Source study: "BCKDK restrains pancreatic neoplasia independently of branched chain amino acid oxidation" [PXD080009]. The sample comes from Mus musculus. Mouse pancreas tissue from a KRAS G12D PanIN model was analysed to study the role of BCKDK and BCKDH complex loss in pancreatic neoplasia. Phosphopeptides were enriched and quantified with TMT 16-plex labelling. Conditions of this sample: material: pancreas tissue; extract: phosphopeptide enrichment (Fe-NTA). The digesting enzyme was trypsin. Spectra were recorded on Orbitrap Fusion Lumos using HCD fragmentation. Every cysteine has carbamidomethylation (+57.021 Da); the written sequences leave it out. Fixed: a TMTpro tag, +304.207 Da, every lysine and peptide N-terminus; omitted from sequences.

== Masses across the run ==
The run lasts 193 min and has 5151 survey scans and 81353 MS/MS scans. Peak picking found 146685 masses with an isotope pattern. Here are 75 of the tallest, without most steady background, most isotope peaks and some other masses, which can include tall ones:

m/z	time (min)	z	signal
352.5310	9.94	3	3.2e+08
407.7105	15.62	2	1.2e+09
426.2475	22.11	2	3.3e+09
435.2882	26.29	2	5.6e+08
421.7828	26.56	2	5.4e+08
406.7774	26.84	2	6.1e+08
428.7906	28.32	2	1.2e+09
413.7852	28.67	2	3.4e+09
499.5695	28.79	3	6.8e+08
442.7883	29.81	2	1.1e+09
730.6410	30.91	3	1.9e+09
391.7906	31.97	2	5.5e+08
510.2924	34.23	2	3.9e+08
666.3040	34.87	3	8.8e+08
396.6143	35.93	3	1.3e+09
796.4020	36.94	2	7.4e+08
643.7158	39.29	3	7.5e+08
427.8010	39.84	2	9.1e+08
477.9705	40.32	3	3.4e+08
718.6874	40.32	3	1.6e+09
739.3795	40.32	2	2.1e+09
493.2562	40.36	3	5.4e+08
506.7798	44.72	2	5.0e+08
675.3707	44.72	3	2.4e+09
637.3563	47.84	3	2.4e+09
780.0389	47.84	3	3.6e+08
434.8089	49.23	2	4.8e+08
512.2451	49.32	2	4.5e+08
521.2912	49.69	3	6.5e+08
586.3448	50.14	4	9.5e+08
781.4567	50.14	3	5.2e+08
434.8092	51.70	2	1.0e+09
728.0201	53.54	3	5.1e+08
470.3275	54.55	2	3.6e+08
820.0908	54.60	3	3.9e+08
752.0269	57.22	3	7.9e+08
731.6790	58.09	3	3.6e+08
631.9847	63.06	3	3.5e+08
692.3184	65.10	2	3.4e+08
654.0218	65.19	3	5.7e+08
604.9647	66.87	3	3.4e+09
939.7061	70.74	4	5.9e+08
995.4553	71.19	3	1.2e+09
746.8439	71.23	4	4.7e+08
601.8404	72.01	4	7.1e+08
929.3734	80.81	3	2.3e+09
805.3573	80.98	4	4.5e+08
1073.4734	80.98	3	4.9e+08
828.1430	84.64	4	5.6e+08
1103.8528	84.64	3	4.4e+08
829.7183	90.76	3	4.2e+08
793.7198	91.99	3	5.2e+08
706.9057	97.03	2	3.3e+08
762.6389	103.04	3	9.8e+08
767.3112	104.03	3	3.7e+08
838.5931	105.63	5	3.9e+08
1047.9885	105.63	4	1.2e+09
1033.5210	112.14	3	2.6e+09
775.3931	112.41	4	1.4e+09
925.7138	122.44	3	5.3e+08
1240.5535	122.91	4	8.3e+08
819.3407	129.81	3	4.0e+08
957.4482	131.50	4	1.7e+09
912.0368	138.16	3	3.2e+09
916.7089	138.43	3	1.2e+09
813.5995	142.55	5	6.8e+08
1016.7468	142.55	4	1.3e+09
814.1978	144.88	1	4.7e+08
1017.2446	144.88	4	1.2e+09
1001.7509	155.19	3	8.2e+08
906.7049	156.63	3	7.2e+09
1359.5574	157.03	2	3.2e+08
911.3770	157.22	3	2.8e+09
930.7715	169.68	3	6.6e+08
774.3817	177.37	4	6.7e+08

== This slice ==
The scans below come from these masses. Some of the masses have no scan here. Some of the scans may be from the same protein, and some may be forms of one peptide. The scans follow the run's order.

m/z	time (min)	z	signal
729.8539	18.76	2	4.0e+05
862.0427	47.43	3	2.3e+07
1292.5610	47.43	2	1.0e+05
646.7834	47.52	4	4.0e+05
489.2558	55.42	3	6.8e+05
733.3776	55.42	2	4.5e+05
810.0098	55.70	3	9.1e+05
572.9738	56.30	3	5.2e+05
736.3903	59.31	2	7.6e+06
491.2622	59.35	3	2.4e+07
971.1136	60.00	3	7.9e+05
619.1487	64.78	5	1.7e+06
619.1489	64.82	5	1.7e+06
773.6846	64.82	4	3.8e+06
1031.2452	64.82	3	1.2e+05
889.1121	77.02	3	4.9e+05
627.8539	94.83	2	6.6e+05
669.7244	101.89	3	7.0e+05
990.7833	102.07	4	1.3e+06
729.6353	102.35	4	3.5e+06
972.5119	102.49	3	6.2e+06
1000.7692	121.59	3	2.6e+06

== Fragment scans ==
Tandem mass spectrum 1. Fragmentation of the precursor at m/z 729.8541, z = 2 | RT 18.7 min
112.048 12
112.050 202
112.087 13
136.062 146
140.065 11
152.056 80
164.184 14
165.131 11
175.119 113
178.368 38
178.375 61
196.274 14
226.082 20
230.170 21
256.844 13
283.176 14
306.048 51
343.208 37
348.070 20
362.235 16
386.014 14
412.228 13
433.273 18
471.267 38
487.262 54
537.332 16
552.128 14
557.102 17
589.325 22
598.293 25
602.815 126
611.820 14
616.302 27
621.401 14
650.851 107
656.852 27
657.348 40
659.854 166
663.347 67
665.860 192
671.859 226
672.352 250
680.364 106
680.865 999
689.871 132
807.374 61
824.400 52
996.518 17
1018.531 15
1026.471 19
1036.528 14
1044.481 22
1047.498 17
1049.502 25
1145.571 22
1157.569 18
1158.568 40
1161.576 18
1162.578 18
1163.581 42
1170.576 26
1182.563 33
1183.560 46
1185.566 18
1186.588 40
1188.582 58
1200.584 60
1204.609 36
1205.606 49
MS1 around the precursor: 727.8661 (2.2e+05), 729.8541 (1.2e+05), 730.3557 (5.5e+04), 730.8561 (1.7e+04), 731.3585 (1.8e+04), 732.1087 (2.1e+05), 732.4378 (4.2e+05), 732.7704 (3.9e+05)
Proposed sequence: GAS[+79.9663]SREGSPAR - 0.50; else GASS[+79.9663]REGSPAR - 0.45
These differ only in where the modification sits.
Protein: BAG family molecular chaperone regulator 3 (Bag3, Q9JLV1)
Annotation, assuming the first: 112.09: imm. R-NH3, 175.12: y1, 343.21: y3, 362.24: b1, 412.23: y4-H2O, 433.27: b2, 487.26: y5, 589.33: b4-H3PO4, 598.29: y6-H2O, 616.30: y6, 680.87: p-H3PO4++, 1018.53: b8-H3PO4

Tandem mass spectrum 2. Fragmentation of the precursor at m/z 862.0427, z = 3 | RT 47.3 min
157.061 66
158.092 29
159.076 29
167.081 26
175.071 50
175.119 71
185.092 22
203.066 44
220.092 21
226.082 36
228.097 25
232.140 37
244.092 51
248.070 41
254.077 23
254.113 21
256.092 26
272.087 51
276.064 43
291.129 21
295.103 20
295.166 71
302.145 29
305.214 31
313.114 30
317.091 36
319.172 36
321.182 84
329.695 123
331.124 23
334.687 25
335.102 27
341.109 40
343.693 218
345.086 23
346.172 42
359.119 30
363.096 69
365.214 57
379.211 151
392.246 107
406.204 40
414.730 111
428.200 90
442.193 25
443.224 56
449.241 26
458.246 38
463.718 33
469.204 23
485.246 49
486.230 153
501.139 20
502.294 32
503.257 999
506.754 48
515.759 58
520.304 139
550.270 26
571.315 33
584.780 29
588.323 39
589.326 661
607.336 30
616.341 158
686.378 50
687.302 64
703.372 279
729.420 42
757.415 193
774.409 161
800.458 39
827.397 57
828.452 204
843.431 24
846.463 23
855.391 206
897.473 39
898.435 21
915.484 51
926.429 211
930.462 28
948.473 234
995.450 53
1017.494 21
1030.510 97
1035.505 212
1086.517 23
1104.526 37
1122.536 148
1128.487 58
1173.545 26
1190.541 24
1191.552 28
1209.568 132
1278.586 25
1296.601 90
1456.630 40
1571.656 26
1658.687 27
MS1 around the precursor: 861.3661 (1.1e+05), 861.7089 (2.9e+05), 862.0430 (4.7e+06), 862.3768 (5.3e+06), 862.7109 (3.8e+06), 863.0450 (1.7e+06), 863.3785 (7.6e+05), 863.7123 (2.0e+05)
Proposed sequence: SQS[+79.9663]PAASDCSSSSSSASLPSSGR - 0.99
Protein: BAG family molecular chaperone regulator 3 (Bag3, Q9JLV1)
Annotation: 157.06: internal SS-H2O, 158.09: y1-NH3, 159.08: internal AS, 167.08: internal PS-H2O, 175.07: internal SS, 175.12: y1, 185.09: internal PS, 203.07: internal SD, 232.14: y2, 248.07: internal CS, 276.06: internal DC, 302.15: y3-NH3, 305.21: intact tag, 317.09: internal CSS-H2O, 319.17: y3, 335.10: internal CSS, 345.09: internal SDC-H2O, 363.10: internal SDC, 392.25: b1, 406.20: y4, 442.19: internal PAASD, 485.25: y5-H2O, 486.23: y5-NH3, 502.29: b2-H2O, 503.26: y5, 520.30: b2, 589.33: b3-H3PO4, 616.34: y6, 686.38: b4-H3PO4, 687.30: b3, 703.37: y7, 757.42: b5-H3PO4, 774.41: y8, 827.40: a5, 828.45: b6-H3PO4, 843.43: y9-H2O, 855.39: b5, 898.44: a6, 915.48: b7-H3PO4, 926.43: b6, 930.46: y10-H2O, 948.47: y10, 995.45: b7-H2O, 1017.49: y11-H2O, 1030.51: b8-H3PO4, 1035.51: y11, 1104.53: y12-H2O, 1122.54: y12, 1128.49: b8, 1190.54: b9-H3PO4, 1191.55: y13-H2O, 1209.57: y13, 1278.59: y14-H2O, 1296.60: y14, 1456.63: y15, 1571.66: y16, 1658.69: y17

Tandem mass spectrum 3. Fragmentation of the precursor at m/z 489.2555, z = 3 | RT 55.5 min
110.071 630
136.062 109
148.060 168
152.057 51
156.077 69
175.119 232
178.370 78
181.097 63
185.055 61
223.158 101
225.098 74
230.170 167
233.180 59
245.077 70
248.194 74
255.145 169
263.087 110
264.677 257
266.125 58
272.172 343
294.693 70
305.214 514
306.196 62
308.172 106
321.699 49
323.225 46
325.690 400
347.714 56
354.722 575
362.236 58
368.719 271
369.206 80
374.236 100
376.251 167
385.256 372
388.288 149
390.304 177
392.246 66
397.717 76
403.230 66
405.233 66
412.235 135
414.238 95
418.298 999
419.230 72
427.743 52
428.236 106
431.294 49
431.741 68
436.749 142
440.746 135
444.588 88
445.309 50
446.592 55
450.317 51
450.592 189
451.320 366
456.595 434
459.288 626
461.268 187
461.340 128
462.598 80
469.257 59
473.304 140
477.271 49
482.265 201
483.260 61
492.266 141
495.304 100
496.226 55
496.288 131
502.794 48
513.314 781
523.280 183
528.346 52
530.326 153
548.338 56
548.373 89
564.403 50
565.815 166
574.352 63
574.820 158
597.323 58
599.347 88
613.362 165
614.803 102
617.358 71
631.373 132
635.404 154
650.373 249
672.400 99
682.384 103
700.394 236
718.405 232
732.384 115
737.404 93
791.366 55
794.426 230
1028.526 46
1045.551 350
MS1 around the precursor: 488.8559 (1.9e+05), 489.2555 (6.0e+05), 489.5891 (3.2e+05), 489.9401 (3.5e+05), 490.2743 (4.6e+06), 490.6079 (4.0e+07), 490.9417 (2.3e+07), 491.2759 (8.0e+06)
Proposed sequence: SS[+79.9663]LGSHQLPR - 0.90; else S[+79.9663]SLGSHQLPR - 0.05
These differ only in where the modification sits.
Protein: BAG family molecular chaperone regulator 3 (Bag3, Q9JLV1)
Annotation, assuming the first: 110.07: imm. H, 175.12: y1, 255.15: y2-NH3, 272.17: y2, 305.21: intact tag, 325.69: y5++, 369.21: y6++, 385.26: y3, 392.25: b1, 397.72: y7++, 428.24: b6-H3PO4++, 456.60: p-H3PO4+++, 461.27: b2-H3PO4, 492.27: b7-H3PO4++, 495.30: y4-H2O, 496.29: y4-NH3, 513.31: y4, 574.35: b3-H3PO4, 631.37: b4-H3PO4, 650.37: y5, 718.41: b5-H3PO4, 737.40: y6, 794.43: y7

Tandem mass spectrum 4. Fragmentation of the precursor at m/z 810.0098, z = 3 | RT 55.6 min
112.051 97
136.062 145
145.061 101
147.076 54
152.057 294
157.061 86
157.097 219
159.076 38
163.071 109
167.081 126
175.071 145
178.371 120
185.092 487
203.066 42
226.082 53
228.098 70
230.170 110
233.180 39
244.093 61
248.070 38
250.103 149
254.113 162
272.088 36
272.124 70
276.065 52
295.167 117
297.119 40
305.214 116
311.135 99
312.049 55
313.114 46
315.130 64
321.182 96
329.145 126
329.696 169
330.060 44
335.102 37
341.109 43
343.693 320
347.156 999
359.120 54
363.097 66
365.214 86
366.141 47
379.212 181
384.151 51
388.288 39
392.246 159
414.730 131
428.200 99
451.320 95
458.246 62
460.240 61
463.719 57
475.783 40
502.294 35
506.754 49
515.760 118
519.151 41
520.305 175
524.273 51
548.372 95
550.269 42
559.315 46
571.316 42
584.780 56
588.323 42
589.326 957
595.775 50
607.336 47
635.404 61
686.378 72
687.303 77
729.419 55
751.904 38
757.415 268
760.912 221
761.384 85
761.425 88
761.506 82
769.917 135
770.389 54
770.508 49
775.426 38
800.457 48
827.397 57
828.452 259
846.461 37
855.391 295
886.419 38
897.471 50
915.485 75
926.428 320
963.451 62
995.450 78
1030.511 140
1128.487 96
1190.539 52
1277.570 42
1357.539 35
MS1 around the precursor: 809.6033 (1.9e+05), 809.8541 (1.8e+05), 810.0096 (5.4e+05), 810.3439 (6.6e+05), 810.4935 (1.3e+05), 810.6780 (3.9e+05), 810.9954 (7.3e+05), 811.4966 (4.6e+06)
Against scan 2, the neutral mass is about 156.10 Da lighter. Recurring here: that scan's b1, b2, b3, b5, b6 and b8. Moved by the same mass: scan 2's y3 to 163.07 (y2 here), y4 to 250.10 (y3 here), y5 to 347.16 (y4 here), y6 to 460.24 (y5 here).
Proposed sequence: SQS[+79.9663]PAASDCSSSSSSASLPSSG - 0.99
Protein: BAG family molecular chaperone regulator 3 (Bag3, Q9JLV1)
Annotation: 145.06: y2-H2O, 147.08: internal SS-CO, 157.06: internal SS-H2O, 157.10: internal PS-CO, 159.08: internal AS, 163.07: y2, 167.08: internal PS-H2O, 175.07: internal SS, 185.09: internal PS, 203.07: internal SD, 248.07: internal CS, 250.10: y3, 254.11: internal PSS-H2O, 272.12: internal PSS, 276.07: internal DC, 305.21: intact tag, 329.15: y4-H2O, 335.10: internal CSS, 347.16: y4, 363.10: internal SDC, 392.25: b1, 460.24: y5, 502.29: b2-H2O, 520.31: b2, 589.33: b3-H3PO4, 686.38: b4-H3PO4, 687.30: b3, 757.42: b5-H3PO4, 827.40: a5, 828.45: b6-H3PO4, 855.39: b5, 915.49: b7-H3PO4, 926.43: b6, 995.45: b7-H2O, 1030.51: b8-H3PO4, 1128.49: b8, 1190.54: b9-H3PO4, 1277.57: b10-H3PO4, 1357.54: b10-H2O

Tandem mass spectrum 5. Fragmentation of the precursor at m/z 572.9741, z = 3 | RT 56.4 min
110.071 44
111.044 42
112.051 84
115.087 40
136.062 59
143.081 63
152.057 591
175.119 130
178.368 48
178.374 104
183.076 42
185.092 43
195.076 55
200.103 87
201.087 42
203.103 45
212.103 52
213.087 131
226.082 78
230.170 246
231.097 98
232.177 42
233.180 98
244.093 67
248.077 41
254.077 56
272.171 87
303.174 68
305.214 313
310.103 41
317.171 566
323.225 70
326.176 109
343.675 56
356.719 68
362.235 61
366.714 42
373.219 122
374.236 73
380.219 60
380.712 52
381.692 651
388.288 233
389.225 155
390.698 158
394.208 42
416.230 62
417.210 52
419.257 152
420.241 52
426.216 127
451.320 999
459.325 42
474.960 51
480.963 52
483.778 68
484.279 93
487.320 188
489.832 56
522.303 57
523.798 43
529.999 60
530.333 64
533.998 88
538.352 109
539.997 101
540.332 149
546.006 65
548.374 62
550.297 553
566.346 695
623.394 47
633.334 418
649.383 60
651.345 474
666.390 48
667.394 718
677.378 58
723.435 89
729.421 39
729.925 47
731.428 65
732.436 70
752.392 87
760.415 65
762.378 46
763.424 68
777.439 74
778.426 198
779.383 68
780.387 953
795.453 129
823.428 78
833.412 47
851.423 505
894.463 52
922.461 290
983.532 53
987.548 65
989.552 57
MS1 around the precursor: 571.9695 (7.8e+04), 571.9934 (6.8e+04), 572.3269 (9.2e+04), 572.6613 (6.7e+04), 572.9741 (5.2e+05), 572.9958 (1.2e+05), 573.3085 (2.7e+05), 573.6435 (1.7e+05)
Proposed sequence: GGMTEAAQTDK - 0.99
Protein: BAG family molecular chaperone regulator 3 (Bag3, Q9JLV1)
Annotation: 115.09: internal AA-CO, 143.08: internal AA, 183.08: internal EA-H2O, 200.10: internal AQ, 201.09: internal EA, 203.10: internal TE-CO, 213.09: internal TE-H2O, 231.10: internal TE, 305.21: intact tag, 362.24: b1, 389.23: y4-H2O++, 419.26: b2, 451.32: y1, 522.30: a3, 550.30: b3, 566.35: y2, 633.33: b4-H2O, 649.38: y3-H2O, 651.35: b4, 667.39: y3, 752.39: a5, 762.38: b5-H2O, 777.44: y4-H2O, 778.43: y4-NH3, 780.39: b5, 795.45: y4, 823.43: a6, 833.41: b6-H2O, 851.42: b6, 894.46: a7, 922.46: b7

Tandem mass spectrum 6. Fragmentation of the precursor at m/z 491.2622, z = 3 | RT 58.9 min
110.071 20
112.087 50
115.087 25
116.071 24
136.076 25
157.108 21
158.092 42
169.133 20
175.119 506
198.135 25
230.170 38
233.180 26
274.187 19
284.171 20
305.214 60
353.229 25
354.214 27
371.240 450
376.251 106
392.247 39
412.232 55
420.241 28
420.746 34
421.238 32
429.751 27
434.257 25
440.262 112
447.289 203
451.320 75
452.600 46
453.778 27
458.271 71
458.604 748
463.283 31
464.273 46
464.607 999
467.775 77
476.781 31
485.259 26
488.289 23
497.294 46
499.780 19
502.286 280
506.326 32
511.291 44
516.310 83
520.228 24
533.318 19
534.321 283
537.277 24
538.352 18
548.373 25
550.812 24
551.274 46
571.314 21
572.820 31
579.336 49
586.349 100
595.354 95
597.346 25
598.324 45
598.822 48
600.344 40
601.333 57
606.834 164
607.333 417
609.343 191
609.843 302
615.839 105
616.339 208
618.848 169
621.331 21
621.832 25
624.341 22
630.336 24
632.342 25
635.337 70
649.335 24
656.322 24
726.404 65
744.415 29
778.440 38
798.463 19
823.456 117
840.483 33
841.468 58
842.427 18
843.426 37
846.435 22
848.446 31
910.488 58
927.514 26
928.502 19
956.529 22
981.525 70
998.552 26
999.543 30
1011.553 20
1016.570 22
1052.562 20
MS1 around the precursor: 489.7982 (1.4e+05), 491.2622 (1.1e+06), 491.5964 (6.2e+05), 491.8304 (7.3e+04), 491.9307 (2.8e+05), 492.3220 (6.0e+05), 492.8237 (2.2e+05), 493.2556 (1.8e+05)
Proposed sequence: AASPFRS[+79.9663]PVR - 0.90; else AAS[+79.9663]PFRSPVR - 0.05
These differ only in where the modification sits.
Protein: BAG family molecular chaperone regulator 3 (Bag3, Q9JLV1)
Annotation, assuming the first: 112.09: imm. R-NH3, 157.11: y1-H2O, 158.09: y1-NH3, 175.12: y1, 274.19: y2, 305.21: intact tag, 353.23: y3-H2O, 354.21: y3-NH3, 371.24: y3, 376.25: b1, 420.75: y7-H3PO4++, 440.26: y4-H3PO4, 447.29: b2, 458.60: p-H3PO4+++, 467.78: b6++, 485.26: p-H2O+++, 499.78: y9-H3PO4++, 502.29: b7-H3PO4++, 506.33: a3, 516.31: b3-H2O, 520.23: y4-H2O, 534.32: b3, 550.81: b8-H3PO4++, 551.27: b7++, 600.34: b9-H3PO4++, 649.34: b9++, 778.44: b5, 840.48: y7-H3PO4, 927.51: y8-H3PO4, 998.55: y9-H3PO4

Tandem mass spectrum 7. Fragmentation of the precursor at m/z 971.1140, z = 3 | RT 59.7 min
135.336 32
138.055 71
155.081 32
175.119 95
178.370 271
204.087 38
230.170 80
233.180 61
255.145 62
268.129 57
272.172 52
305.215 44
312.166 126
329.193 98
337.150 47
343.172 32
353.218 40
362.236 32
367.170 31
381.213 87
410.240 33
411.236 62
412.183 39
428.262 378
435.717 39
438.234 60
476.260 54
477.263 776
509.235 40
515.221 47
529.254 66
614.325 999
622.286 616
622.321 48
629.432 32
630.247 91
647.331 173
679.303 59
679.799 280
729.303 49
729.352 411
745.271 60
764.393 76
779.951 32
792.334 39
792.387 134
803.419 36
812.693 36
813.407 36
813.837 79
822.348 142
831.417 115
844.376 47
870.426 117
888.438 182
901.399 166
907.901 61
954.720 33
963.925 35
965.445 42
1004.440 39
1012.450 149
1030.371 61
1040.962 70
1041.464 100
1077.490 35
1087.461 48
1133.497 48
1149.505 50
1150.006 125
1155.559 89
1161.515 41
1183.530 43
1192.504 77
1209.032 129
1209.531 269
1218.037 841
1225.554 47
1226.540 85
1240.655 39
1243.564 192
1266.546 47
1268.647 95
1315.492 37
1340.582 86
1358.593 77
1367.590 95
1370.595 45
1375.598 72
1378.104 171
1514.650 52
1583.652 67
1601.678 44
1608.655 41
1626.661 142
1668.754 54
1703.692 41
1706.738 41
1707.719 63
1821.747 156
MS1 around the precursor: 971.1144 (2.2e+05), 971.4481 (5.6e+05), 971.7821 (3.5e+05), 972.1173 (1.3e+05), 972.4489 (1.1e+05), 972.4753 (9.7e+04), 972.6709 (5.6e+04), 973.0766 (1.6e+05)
Proposed sequence: GDP[+15.9949]GPSGPP[+15.9949]GIP[+15.9949]GDDGERGDDGEVGPR - 0.75
Protein: Collagen alpha-1(V) chain (Col5a1, O88207), if the peptide is right
Annotation: 155.08: internal GP, 175.12: y1, 255.15: y2-NH3, 268.13: internal P[+15.9949]GP, 272.17: y2, 305.22: intact tag, 312.17: y3-NH3, 329.19: y3, 343.17: internal GER, 362.24: b1, 381.21: internal PP[+15.9949]GI, 411.24: y4-NH3, 412.18: internal P[+15.9949]GPSG, 428.26: y4, 477.26: b2, 509.24: internal P[+15.9949]GPSGP, 529.25: y10++, 614.33: y6, 622.29: y12++, 647.33: b4, 679.80: y13++, 729.35: y7, 803.42: a6, 813.41: b6-H2O, 813.84: y16-NH3++, 822.35: y16++, 831.42: b6, 844.38: y8, 870.43: b7-H2O, 888.44: b7, 901.40: y9, 963.93: y19++, 965.45: p-NH3+++, 1012.45: y20++, 1040.96: y21++, 1041.46: y21++ iso1, 1149.51: b21++, 1150.01: b21++ iso1, 1155.56: b10, 1161.52: y24++, 1209.03: y25-H2O++, 1209.53: y25-NH3++, 1218.04: y25++, 1225.55: y12-H2O, 1226.54: y12-NH3, 1240.66: a11, 1243.56: y12, 1266.55: y26-H2O++, 1268.65: b11, 1340.58: y13-H2O, 1358.59: y13, 1626.66: y16-NH3, 1668.75: b15

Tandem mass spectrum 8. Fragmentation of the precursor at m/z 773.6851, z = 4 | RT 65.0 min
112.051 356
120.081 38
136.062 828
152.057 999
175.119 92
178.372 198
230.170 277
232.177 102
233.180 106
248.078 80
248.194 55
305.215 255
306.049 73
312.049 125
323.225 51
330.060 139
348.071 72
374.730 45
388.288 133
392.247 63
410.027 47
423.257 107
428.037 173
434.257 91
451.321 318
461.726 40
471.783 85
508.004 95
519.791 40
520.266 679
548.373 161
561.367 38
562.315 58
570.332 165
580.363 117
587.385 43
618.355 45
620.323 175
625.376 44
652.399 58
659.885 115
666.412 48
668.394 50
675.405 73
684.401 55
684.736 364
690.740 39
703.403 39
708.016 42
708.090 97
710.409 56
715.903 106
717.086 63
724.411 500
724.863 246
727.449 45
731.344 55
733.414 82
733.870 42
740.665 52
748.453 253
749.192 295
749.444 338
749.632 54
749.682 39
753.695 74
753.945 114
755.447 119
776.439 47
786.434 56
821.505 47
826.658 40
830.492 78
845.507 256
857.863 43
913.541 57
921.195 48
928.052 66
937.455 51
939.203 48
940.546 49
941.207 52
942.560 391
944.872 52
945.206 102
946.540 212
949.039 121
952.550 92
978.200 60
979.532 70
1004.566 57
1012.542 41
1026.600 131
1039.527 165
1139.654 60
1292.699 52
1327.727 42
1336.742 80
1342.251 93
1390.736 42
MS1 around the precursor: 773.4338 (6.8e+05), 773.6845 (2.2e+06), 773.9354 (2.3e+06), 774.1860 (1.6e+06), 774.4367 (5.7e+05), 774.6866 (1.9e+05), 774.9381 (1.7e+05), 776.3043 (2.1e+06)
Proposed sequence: EADSKPVSQKS[+79.9663]PPPAEK - 0.85; else EADSKPVS[+79.9663]QKSPPPAEK - 0.15
These differ only in where the modification sits.
Protein: BAG family molecular chaperone regulator 3 (Bag3, Q9JLV1)
Annotation, assuming the first: 305.22: intact tag, 374.73: y4++, 423.26: y5++, 434.26: b1, 451.32: y1, 471.78: y6++, 570.33: b5++, 580.36: y2, 620.32: b3, 659.89: b7-NH3++, 668.39: b7++, 748.45: y4, 749.19: p-H3PO4++++, 749.44: p-H3PO4++++ iso1, 845.51: y5, 928.05: y12-H3PO4++, 942.56: y6, 1026.60: b11-H3PO4++, 1139.65: b5

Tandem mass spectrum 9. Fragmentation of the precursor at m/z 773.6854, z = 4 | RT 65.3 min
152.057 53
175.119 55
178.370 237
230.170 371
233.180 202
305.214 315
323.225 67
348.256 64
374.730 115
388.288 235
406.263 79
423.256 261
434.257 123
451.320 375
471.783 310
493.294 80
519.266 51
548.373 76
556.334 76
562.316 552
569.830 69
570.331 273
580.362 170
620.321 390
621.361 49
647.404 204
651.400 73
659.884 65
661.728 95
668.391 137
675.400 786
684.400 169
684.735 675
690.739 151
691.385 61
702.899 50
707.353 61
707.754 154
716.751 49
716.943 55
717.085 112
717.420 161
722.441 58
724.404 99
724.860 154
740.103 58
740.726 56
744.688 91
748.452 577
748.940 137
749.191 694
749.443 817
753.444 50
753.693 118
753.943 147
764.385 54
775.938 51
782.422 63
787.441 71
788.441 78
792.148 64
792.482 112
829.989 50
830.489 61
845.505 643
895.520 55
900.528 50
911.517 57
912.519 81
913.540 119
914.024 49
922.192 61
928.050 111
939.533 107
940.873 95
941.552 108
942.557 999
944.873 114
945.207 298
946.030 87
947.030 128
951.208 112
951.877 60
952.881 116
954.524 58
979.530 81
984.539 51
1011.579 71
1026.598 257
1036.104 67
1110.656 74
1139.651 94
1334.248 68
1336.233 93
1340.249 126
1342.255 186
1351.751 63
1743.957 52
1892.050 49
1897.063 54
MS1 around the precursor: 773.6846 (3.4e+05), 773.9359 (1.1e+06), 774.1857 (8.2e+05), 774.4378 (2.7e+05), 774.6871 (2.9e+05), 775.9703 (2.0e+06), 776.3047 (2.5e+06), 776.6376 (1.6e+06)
The same precursor as scan 8 and at about the same time. Recurring here: scan 8's y1, y2, y4, y4++, y5, y5++, y6 and y6++.
Proposed sequence: EADSKPVSQKS[+79.9663]PPPAEK - 0.98
Protein: BAG family molecular chaperone regulator 3 (Bag3, Q9JLV1)
Annotation: 305.21: intact tag, 374.73: y4++, 406.26: a1, 423.26: y5++, 434.26: b1, 451.32: y1, 471.78: y6++, 570.33: b5++, 580.36: y2, 620.32: b3, 651.40: y3, 659.88: b7-NH3++, 661.73: b10+++, 668.39: b7++, 702.90: b8-H2O++, 707.35: b4, 722.44: y8-H3PO4++, 748.45: y4, 749.19: p-H3PO4++++, 749.44: p-H3PO4++++ iso1, 775.94: b9++, 829.99: y10-H3PO4++, 830.49: y10-H3PO4++ iso1, 845.51: y5, 928.05: y12-H3PO4++, 942.56: y6, 1011.58: y7-H3PO4, 1026.60: b11-H3PO4++, 1139.65: b5

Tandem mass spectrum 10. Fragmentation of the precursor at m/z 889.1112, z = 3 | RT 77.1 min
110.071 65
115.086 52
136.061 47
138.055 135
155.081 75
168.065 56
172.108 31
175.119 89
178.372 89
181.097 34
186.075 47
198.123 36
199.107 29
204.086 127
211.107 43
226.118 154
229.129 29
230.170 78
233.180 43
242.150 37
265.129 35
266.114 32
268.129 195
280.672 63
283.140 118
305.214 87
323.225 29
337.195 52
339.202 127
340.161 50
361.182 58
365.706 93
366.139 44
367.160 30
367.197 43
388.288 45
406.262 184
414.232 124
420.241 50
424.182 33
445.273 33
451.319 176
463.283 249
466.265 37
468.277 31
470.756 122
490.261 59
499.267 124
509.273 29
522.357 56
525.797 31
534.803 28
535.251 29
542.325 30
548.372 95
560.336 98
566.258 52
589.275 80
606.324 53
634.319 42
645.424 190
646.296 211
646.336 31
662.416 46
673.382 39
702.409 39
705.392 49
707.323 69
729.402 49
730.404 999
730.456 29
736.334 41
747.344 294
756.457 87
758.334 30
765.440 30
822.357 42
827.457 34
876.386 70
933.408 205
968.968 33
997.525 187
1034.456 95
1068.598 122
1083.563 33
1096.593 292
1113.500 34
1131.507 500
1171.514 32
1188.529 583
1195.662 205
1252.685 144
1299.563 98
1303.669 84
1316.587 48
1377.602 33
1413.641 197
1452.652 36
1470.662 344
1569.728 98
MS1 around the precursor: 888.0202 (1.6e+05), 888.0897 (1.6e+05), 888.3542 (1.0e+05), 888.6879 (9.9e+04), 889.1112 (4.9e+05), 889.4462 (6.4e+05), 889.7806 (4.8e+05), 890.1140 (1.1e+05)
Proposed sequence: TGPP[+15.9949]GPP[+15.9949]GVVGPQGPTGETGPMGER - 0.75
Protein: Collagen alpha-1(V) chain (Col5a1, O88207), if the peptide is right
Annotation: 155.08: internal GP, 175.12: y1, 181.10: y3++, 198.12: internal PQ-CO, 199.11: internal PT, 211.11: internal PP[+15.9949], 226.12: internal PQ, 268.13: internal GPP[+15.9949], 283.14: internal GPQ, 305.21: intact tag, 340.16: internal GPQG, 361.18: y3, 367.20: internal PP[+15.9949]GV, 406.26: b1, 445.27: b2-H2O, 463.28: b2, 466.27: internal PP[+15.9949]GVV, 535.25: internal PP[+15.9949]GPP[+15.9949]G, 542.33: b3-H2O, 560.34: b3, 566.26: y11++, 589.28: y5, 646.30: y6, 673.38: b4, 702.41: a5, 707.32: y14++, 730.40: b5, 747.34: y7, 827.46: b6, 876.39: y8, 933.41: y9, 997.53: b8, 1034.46: y10, 1068.60: a9, 1096.59: b9, 1113.50: y11-H2O, 1131.51: y11, 1188.53: y12, 1195.66: b10, 1252.69: b11, 1299.56: y13-NH3, 1316.59: y13, 1413.64: y14, 1452.65: y15-H2O, 1470.66: y15, 1569.73: y16

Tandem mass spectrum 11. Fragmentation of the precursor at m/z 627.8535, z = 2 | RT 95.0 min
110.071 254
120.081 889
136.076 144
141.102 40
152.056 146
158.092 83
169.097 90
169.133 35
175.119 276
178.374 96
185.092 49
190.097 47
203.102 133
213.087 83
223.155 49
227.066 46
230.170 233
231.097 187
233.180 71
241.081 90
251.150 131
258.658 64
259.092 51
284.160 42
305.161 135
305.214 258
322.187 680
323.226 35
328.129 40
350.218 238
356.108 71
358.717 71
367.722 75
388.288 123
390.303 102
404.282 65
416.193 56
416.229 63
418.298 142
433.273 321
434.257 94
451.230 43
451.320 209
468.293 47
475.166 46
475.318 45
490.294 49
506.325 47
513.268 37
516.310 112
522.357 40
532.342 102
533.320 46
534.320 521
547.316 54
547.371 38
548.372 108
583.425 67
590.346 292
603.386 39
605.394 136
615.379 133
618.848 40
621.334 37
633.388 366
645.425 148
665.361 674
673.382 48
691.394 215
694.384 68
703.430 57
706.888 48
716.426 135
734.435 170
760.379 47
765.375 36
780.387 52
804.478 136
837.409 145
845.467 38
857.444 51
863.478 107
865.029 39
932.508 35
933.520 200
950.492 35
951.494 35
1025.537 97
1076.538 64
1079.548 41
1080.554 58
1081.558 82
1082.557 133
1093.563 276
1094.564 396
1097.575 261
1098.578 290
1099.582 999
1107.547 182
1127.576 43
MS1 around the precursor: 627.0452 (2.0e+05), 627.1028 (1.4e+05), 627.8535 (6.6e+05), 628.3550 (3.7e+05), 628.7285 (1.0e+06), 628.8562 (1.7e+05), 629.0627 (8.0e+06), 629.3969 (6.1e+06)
Proposed sequence: IGDTIEFR - 0.99
Protein: NADH-cytochrome b5 reductase 3 (Cyb5r3, Q9DCN2)
Annotation: 120.08: imm. F, 158.09: y1-NH3, 175.12: y1, 305.16: y2-NH3, 305.21: intact tag, 322.19: y2, 390.30: a1, 418.30: b1, 451.23: y3, 475.32: b2, 590.35: b3, 618.85: p-H2O++, 665.36: y5, 673.38: b4-H2O, 691.39: b4, 780.39: y6, 804.48: b5, 837.41: y7, 933.52: b6

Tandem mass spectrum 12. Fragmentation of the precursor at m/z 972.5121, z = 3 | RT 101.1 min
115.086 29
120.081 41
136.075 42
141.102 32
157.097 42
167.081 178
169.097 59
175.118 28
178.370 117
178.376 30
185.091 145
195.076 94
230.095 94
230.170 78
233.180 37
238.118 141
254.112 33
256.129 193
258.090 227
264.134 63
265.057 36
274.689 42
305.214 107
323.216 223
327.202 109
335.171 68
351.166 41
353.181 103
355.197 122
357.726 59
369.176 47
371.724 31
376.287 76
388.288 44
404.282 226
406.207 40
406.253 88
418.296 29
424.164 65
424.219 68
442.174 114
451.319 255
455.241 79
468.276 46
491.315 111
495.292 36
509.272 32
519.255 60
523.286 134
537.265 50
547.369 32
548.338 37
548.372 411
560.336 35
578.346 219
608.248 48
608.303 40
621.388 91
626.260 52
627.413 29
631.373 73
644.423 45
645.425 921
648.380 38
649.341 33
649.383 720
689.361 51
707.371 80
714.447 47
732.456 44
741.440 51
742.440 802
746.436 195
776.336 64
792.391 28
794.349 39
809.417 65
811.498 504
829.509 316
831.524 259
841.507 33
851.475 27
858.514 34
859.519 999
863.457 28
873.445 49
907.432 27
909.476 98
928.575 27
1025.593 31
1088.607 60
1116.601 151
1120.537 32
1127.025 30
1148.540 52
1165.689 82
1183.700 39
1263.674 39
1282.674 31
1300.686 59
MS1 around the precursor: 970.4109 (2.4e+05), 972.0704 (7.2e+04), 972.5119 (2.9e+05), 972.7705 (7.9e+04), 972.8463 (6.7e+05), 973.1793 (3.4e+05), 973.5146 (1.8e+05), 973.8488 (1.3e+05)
Proposed sequence: VSSAPIPCPSPSPAPSAVPS[+79.9663]PPK - 0.80; else VSSAPIPCPSPS[+79.9663]PAPSAVPSPPK - 0.15
These differ only in where the modification sits.
Protein: BAG family molecular chaperone regulator 3 (Bag3, Q9JLV1)
Annotation, assuming the first: 141.10: internal AP-CO, 157.10: internal PS-CO, 167.08: internal PS-H2O, 169.10: internal AP, 185.09: internal PS, 230.10: internal PC-CO, 238.12: internal SAP-H2O, 256.13: internal SAP, 258.09: internal PC, 265.06: internal PS[+79.9663], 274.69: y2++, 305.21: intact tag, 323.22: y3++, 353.18: internal PSPA, 355.20: internal PSAV, 357.73: y4-H3PO4++, 369.18: internal PSPS, 376.29: a1, 404.28: b1, 406.25: y5-H3PO4++, 424.22: internal PAPSA, 442.17: internal PCPS, 451.32: y1, 455.24: y5++, 491.32: b2, 523.29: internal PAPSAV, 537.27: internal PSPSPA, 548.37: y2, 560.34: b3-H2O, 578.35: b3, 621.39: a4, 626.26: internal PCPSPS, 627.41: y3-H2O, 631.37: b4-H2O, 645.43: y3, 649.38: b4, 707.37: y11-H2O++, 714.45: y4-H3PO4, 746.44: b5, 811.50: y5-H3PO4, 831.52: a6, 841.51: b6-H2O, 851.48: y15-H3PO4++, 859.52: b6, 909.48: y5, 1088.61: a8, 1116.60: b8, 1165.69: y9-H3PO4, 1263.67: y9, 1282.67: b10-H2O, 1300.69: b10

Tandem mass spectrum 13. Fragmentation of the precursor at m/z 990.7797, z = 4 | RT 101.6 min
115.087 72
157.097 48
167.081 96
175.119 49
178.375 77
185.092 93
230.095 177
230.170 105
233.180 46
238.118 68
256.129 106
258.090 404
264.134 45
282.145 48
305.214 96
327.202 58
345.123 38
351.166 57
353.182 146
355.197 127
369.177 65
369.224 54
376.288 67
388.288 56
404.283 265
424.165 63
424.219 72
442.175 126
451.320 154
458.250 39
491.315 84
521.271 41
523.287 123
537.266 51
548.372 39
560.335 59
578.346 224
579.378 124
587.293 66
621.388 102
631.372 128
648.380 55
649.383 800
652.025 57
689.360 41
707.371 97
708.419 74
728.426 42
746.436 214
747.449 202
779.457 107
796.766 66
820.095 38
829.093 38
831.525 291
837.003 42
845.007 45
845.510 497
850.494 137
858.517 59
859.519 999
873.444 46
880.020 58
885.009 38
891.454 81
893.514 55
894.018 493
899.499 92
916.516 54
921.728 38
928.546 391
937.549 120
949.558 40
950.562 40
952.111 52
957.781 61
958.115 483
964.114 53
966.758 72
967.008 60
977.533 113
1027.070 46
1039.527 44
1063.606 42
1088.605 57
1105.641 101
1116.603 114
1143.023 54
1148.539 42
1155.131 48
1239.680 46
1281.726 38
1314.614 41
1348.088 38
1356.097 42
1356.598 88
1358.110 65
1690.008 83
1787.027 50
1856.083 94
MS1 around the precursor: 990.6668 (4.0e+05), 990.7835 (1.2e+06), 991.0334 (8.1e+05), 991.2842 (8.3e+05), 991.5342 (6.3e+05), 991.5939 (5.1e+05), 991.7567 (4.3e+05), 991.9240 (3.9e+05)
Proposed sequence: VSSAPIPCPSPSPAPSAVPS[+79.9663]PPKNVAAEQK - 0.99
Protein: BAG family molecular chaperone regulator 3 (Bag3, Q9JLV1)
Annotation: 157.10: internal PS-CO, 167.08: internal PS-H2O, 185.09: internal PS, 230.10: internal PC-CO, 238.12: internal SAP-H2O, 256.13: internal SAP, 258.09: internal PC, 264.13: internal PSP-H2O, 282.15: internal PSP, 305.21: intact tag, 345.12: internal CPS, 353.18: internal PSPA, 355.20: internal PSAV, 369.18: internal PSPS, 376.29: a1, 404.28: b1, 424.22: internal PAPSA, 442.18: internal PCPS, 451.32: y1, 491.32: b2, 523.29: internal PAPSAV, 537.27: internal PSPSPA, 560.34: b3-H2O, 578.35: b3, 579.38: y2, 621.39: a4, 631.37: b4-H2O, 649.38: b4, 652.03: y12+++, 708.42: y3, 728.43: b5-H2O, 746.44: b5, 779.46: y4, 831.53: a6, 837.00: y10-NH3++, 845.51: y10++, 850.49: y5, 859.52: b6, 880.02: y11-H3PO4++, 928.55: y12-H3PO4++, 949.56: y6, 950.56: y6 iso1, 977.53: y12++, 1027.07: y13++, 1063.61: y7, 1088.61: a8, 1105.64: y16-H3PO4++, 1116.60: b8, 1281.73: y20-H3PO4++, 1690.01: y10, 1856.08: y12-H3PO4

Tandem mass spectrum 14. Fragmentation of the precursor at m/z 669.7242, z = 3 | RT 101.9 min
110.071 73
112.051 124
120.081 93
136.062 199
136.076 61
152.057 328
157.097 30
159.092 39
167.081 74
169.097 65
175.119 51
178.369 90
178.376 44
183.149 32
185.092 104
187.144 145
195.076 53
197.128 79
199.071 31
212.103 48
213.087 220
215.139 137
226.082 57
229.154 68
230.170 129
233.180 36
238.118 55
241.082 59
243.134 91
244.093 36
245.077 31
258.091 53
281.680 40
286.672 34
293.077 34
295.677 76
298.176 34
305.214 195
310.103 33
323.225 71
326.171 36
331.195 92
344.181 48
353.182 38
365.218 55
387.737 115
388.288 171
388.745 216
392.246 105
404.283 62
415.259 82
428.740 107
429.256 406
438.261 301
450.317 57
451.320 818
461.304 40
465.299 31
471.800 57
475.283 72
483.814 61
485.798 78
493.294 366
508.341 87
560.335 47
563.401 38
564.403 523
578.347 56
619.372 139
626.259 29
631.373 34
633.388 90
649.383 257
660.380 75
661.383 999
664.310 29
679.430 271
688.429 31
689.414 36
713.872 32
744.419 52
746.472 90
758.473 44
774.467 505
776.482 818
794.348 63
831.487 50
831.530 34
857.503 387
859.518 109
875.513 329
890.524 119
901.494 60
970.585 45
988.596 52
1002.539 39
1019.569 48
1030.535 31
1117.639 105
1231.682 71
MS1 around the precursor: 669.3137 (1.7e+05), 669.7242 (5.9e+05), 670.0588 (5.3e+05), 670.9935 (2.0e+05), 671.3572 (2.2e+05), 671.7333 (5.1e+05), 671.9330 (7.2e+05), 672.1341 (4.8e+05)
Proposed sequence: STPAITLENPDIK - 0.99
Protein: NADH-cytochrome b5 reductase 3 (Cyb5r3, Q9DCN2)
Annotation: 169.10: internal PA, 185.09: internal PD-CO, 187.14: internal IT-CO, 197.13: internal IT-H2O, 212.10: internal NP, 213.09: internal PD, 215.14: internal IT, 226.08: internal EN-H2O, 243.13: internal LE, 244.09: internal EN, 305.21: intact tag, 326.17: internal PDI, 344.18: internal TLE, 388.75: y4++, 392.25: b1, 451.32: y1, 465.30: a2, 475.28: b2-H2O, 493.29: b2, 564.40: y2, 633.39: a4, 661.38: b4, 679.43: y3, 746.47: a5, 758.47: y4-H2O, 774.47: b5, 776.48: y4, 857.50: b6-H2O, 875.51: b6, 890.52: y5, 970.59: b7-H2O, 988.60: b7, 1002.54: y6-NH3, 1019.57: y6, 1117.64: b8, 1231.68: b9

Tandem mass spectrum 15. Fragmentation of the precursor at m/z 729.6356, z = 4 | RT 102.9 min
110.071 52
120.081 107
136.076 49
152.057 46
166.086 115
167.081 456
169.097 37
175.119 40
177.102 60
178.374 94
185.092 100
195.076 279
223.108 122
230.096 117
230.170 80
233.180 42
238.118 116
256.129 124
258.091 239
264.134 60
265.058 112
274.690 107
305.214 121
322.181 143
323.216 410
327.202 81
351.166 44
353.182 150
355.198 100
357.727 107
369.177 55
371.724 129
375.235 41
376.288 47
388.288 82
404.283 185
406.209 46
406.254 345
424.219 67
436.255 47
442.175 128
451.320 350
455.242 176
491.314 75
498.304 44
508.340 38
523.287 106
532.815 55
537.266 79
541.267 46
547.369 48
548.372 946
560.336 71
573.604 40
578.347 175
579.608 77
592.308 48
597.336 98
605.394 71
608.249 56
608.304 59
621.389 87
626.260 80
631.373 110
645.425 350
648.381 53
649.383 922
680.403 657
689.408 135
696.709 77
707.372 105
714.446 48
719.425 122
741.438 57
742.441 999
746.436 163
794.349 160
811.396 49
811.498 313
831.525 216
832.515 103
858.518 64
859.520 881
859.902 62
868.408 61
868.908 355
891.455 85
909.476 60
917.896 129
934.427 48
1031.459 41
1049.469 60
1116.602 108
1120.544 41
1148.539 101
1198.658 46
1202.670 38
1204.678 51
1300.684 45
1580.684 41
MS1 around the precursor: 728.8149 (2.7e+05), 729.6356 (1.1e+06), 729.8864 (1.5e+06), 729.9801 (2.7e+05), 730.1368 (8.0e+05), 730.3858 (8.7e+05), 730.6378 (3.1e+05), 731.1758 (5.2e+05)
Relative to scan 13, this peptide measures about 1044.58 Da lighter. Recurring here: that scan's b1, b2, b3, b4, b5, b6, b8 and y1. Moved by the same mass, divided by the ion's charge: scan 13's y10 to 645.43 (y3 here), y10++ to 323.22 (y3++ here), y12++ to 455.24 (y5++ here).
Proposed sequence: VSSAPIPCPSPSPAPSAVPS[+79.9663]PPK - 0.99
Protein: BAG family molecular chaperone regulator 3 (Bag3, Q9JLV1)
Annotation: 167.08: internal PS-H2O, 169.10: internal AP, 185.09: internal PS, 230.10: internal PC-CO, 238.12: internal SAP-H2O, 256.13: internal SAP, 258.09: internal PC, 265.06: internal PS[+79.9663], 274.69: y2++, 305.21: intact tag, 323.22: y3++, 353.18: internal PSPA, 355.20: internal PSAV, 357.73: y4-H3PO4++, 369.18: internal PSPS, 376.29: a1, 404.28: b1, 406.25: y5-H3PO4++, 424.22: internal PAPSA, 442.18: internal PCPS, 451.32: y1, 455.24: y5++, 491.31: b2, 523.29: internal PAPSAV, 537.27: internal PSPSPA, 548.37: y2, 560.34: b3-H2O, 578.35: b3, 621.39: a4, 626.26: internal PCPSPS, 631.37: b4-H2O, 645.43: y3, 649.38: b4, 707.37: y11-H2O++, 714.45: y4-H3PO4, 746.44: b5, 811.50: y5-H3PO4, 831.53: a6, 859.52: b6, 909.48: y5, 1116.60: b8, 1300.68: b10

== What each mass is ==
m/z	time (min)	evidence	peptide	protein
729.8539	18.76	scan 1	GAS[+79.9663]SREGSPAR (site uncertain)	Bag3
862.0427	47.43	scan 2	SQS[+79.9663]PAASDCSSSSSSASLPSSGR	Bag3
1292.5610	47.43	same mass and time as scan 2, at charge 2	SQS[+79.9663]PAASDCSSSSSSASLPSSGR	Bag3
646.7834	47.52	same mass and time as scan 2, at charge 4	SQS[+79.9663]PAASDCSSSSSSASLPSSGR	Bag3
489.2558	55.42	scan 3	SS[+79.9663]LGSHQLPR (site uncertain)	Bag3
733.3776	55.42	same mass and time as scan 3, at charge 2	SS[+79.9663]LGSHQLPR (site uncertain)	Bag3
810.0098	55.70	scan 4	SQS[+79.9663]PAASDCSSSSSSASLPSSG	Bag3
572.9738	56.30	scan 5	GGMTEAAQTDK	Bag3
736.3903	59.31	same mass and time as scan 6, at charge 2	AASPFRS[+79.9663]PVR (site uncertain)	Bag3
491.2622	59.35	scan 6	AASPFRS[+79.9663]PVR (site uncertain)	Bag3
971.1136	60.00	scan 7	GDP[+15.9949]GPSGPP[+15.9949]GIP[+15.9949]GDDGERGDDGEVGPR (uncertain)	Col5a1, if the peptide is right
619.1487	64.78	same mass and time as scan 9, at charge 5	EADSKPVSQKS[+79.9663]PPPAEK	Bag3
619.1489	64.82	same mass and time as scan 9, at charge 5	EADSKPVSQKS[+79.9663]PPPAEK	Bag3
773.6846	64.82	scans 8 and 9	EADSKPVSQKS[+79.9663]PPPAEK	Bag3
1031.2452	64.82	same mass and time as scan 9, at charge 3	EADSKPVSQKS[+79.9663]PPPAEK	Bag3
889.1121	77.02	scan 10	TGPP[+15.9949]GPP[+15.9949]GVVGPQGPTGETGPMGER (uncertain)	Col5a1, if the peptide is right
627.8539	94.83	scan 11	IGDTIEFR	Cyb5r3
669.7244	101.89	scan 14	STPAITLENPDIK	Cyb5r3
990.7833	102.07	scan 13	VSSAPIPCPSPSPAPSAVPS[+79.9663]PPKNVAAEQK	Bag3
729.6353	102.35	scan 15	VSSAPIPCPSPSPAPSAVPS[+79.9663]PPK	Bag3
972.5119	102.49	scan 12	VSSAPIPCPSPSPAPSAVPS[+79.9663]PPK (site uncertain)	Bag3
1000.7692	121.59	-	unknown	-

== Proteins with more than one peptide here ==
- Scans 1, 2, 3, 4, 5, 6, 8, 9, 12, 13 and 15: 9 peptides of BAG family molecular chaperone regulator 3 (Bag3, Q9JLV1). These scans cover residues 142-152, 177-209, 268-288, 350-366 and 371-400 of its 577 residues.
- Scans 11 and 14: 2 peptides of NADH-cytochrome b5 reductase 3 (Cyb5r3, Q9DCN2). These scans cover residues 30-42 and 136-143 of its 301 residues.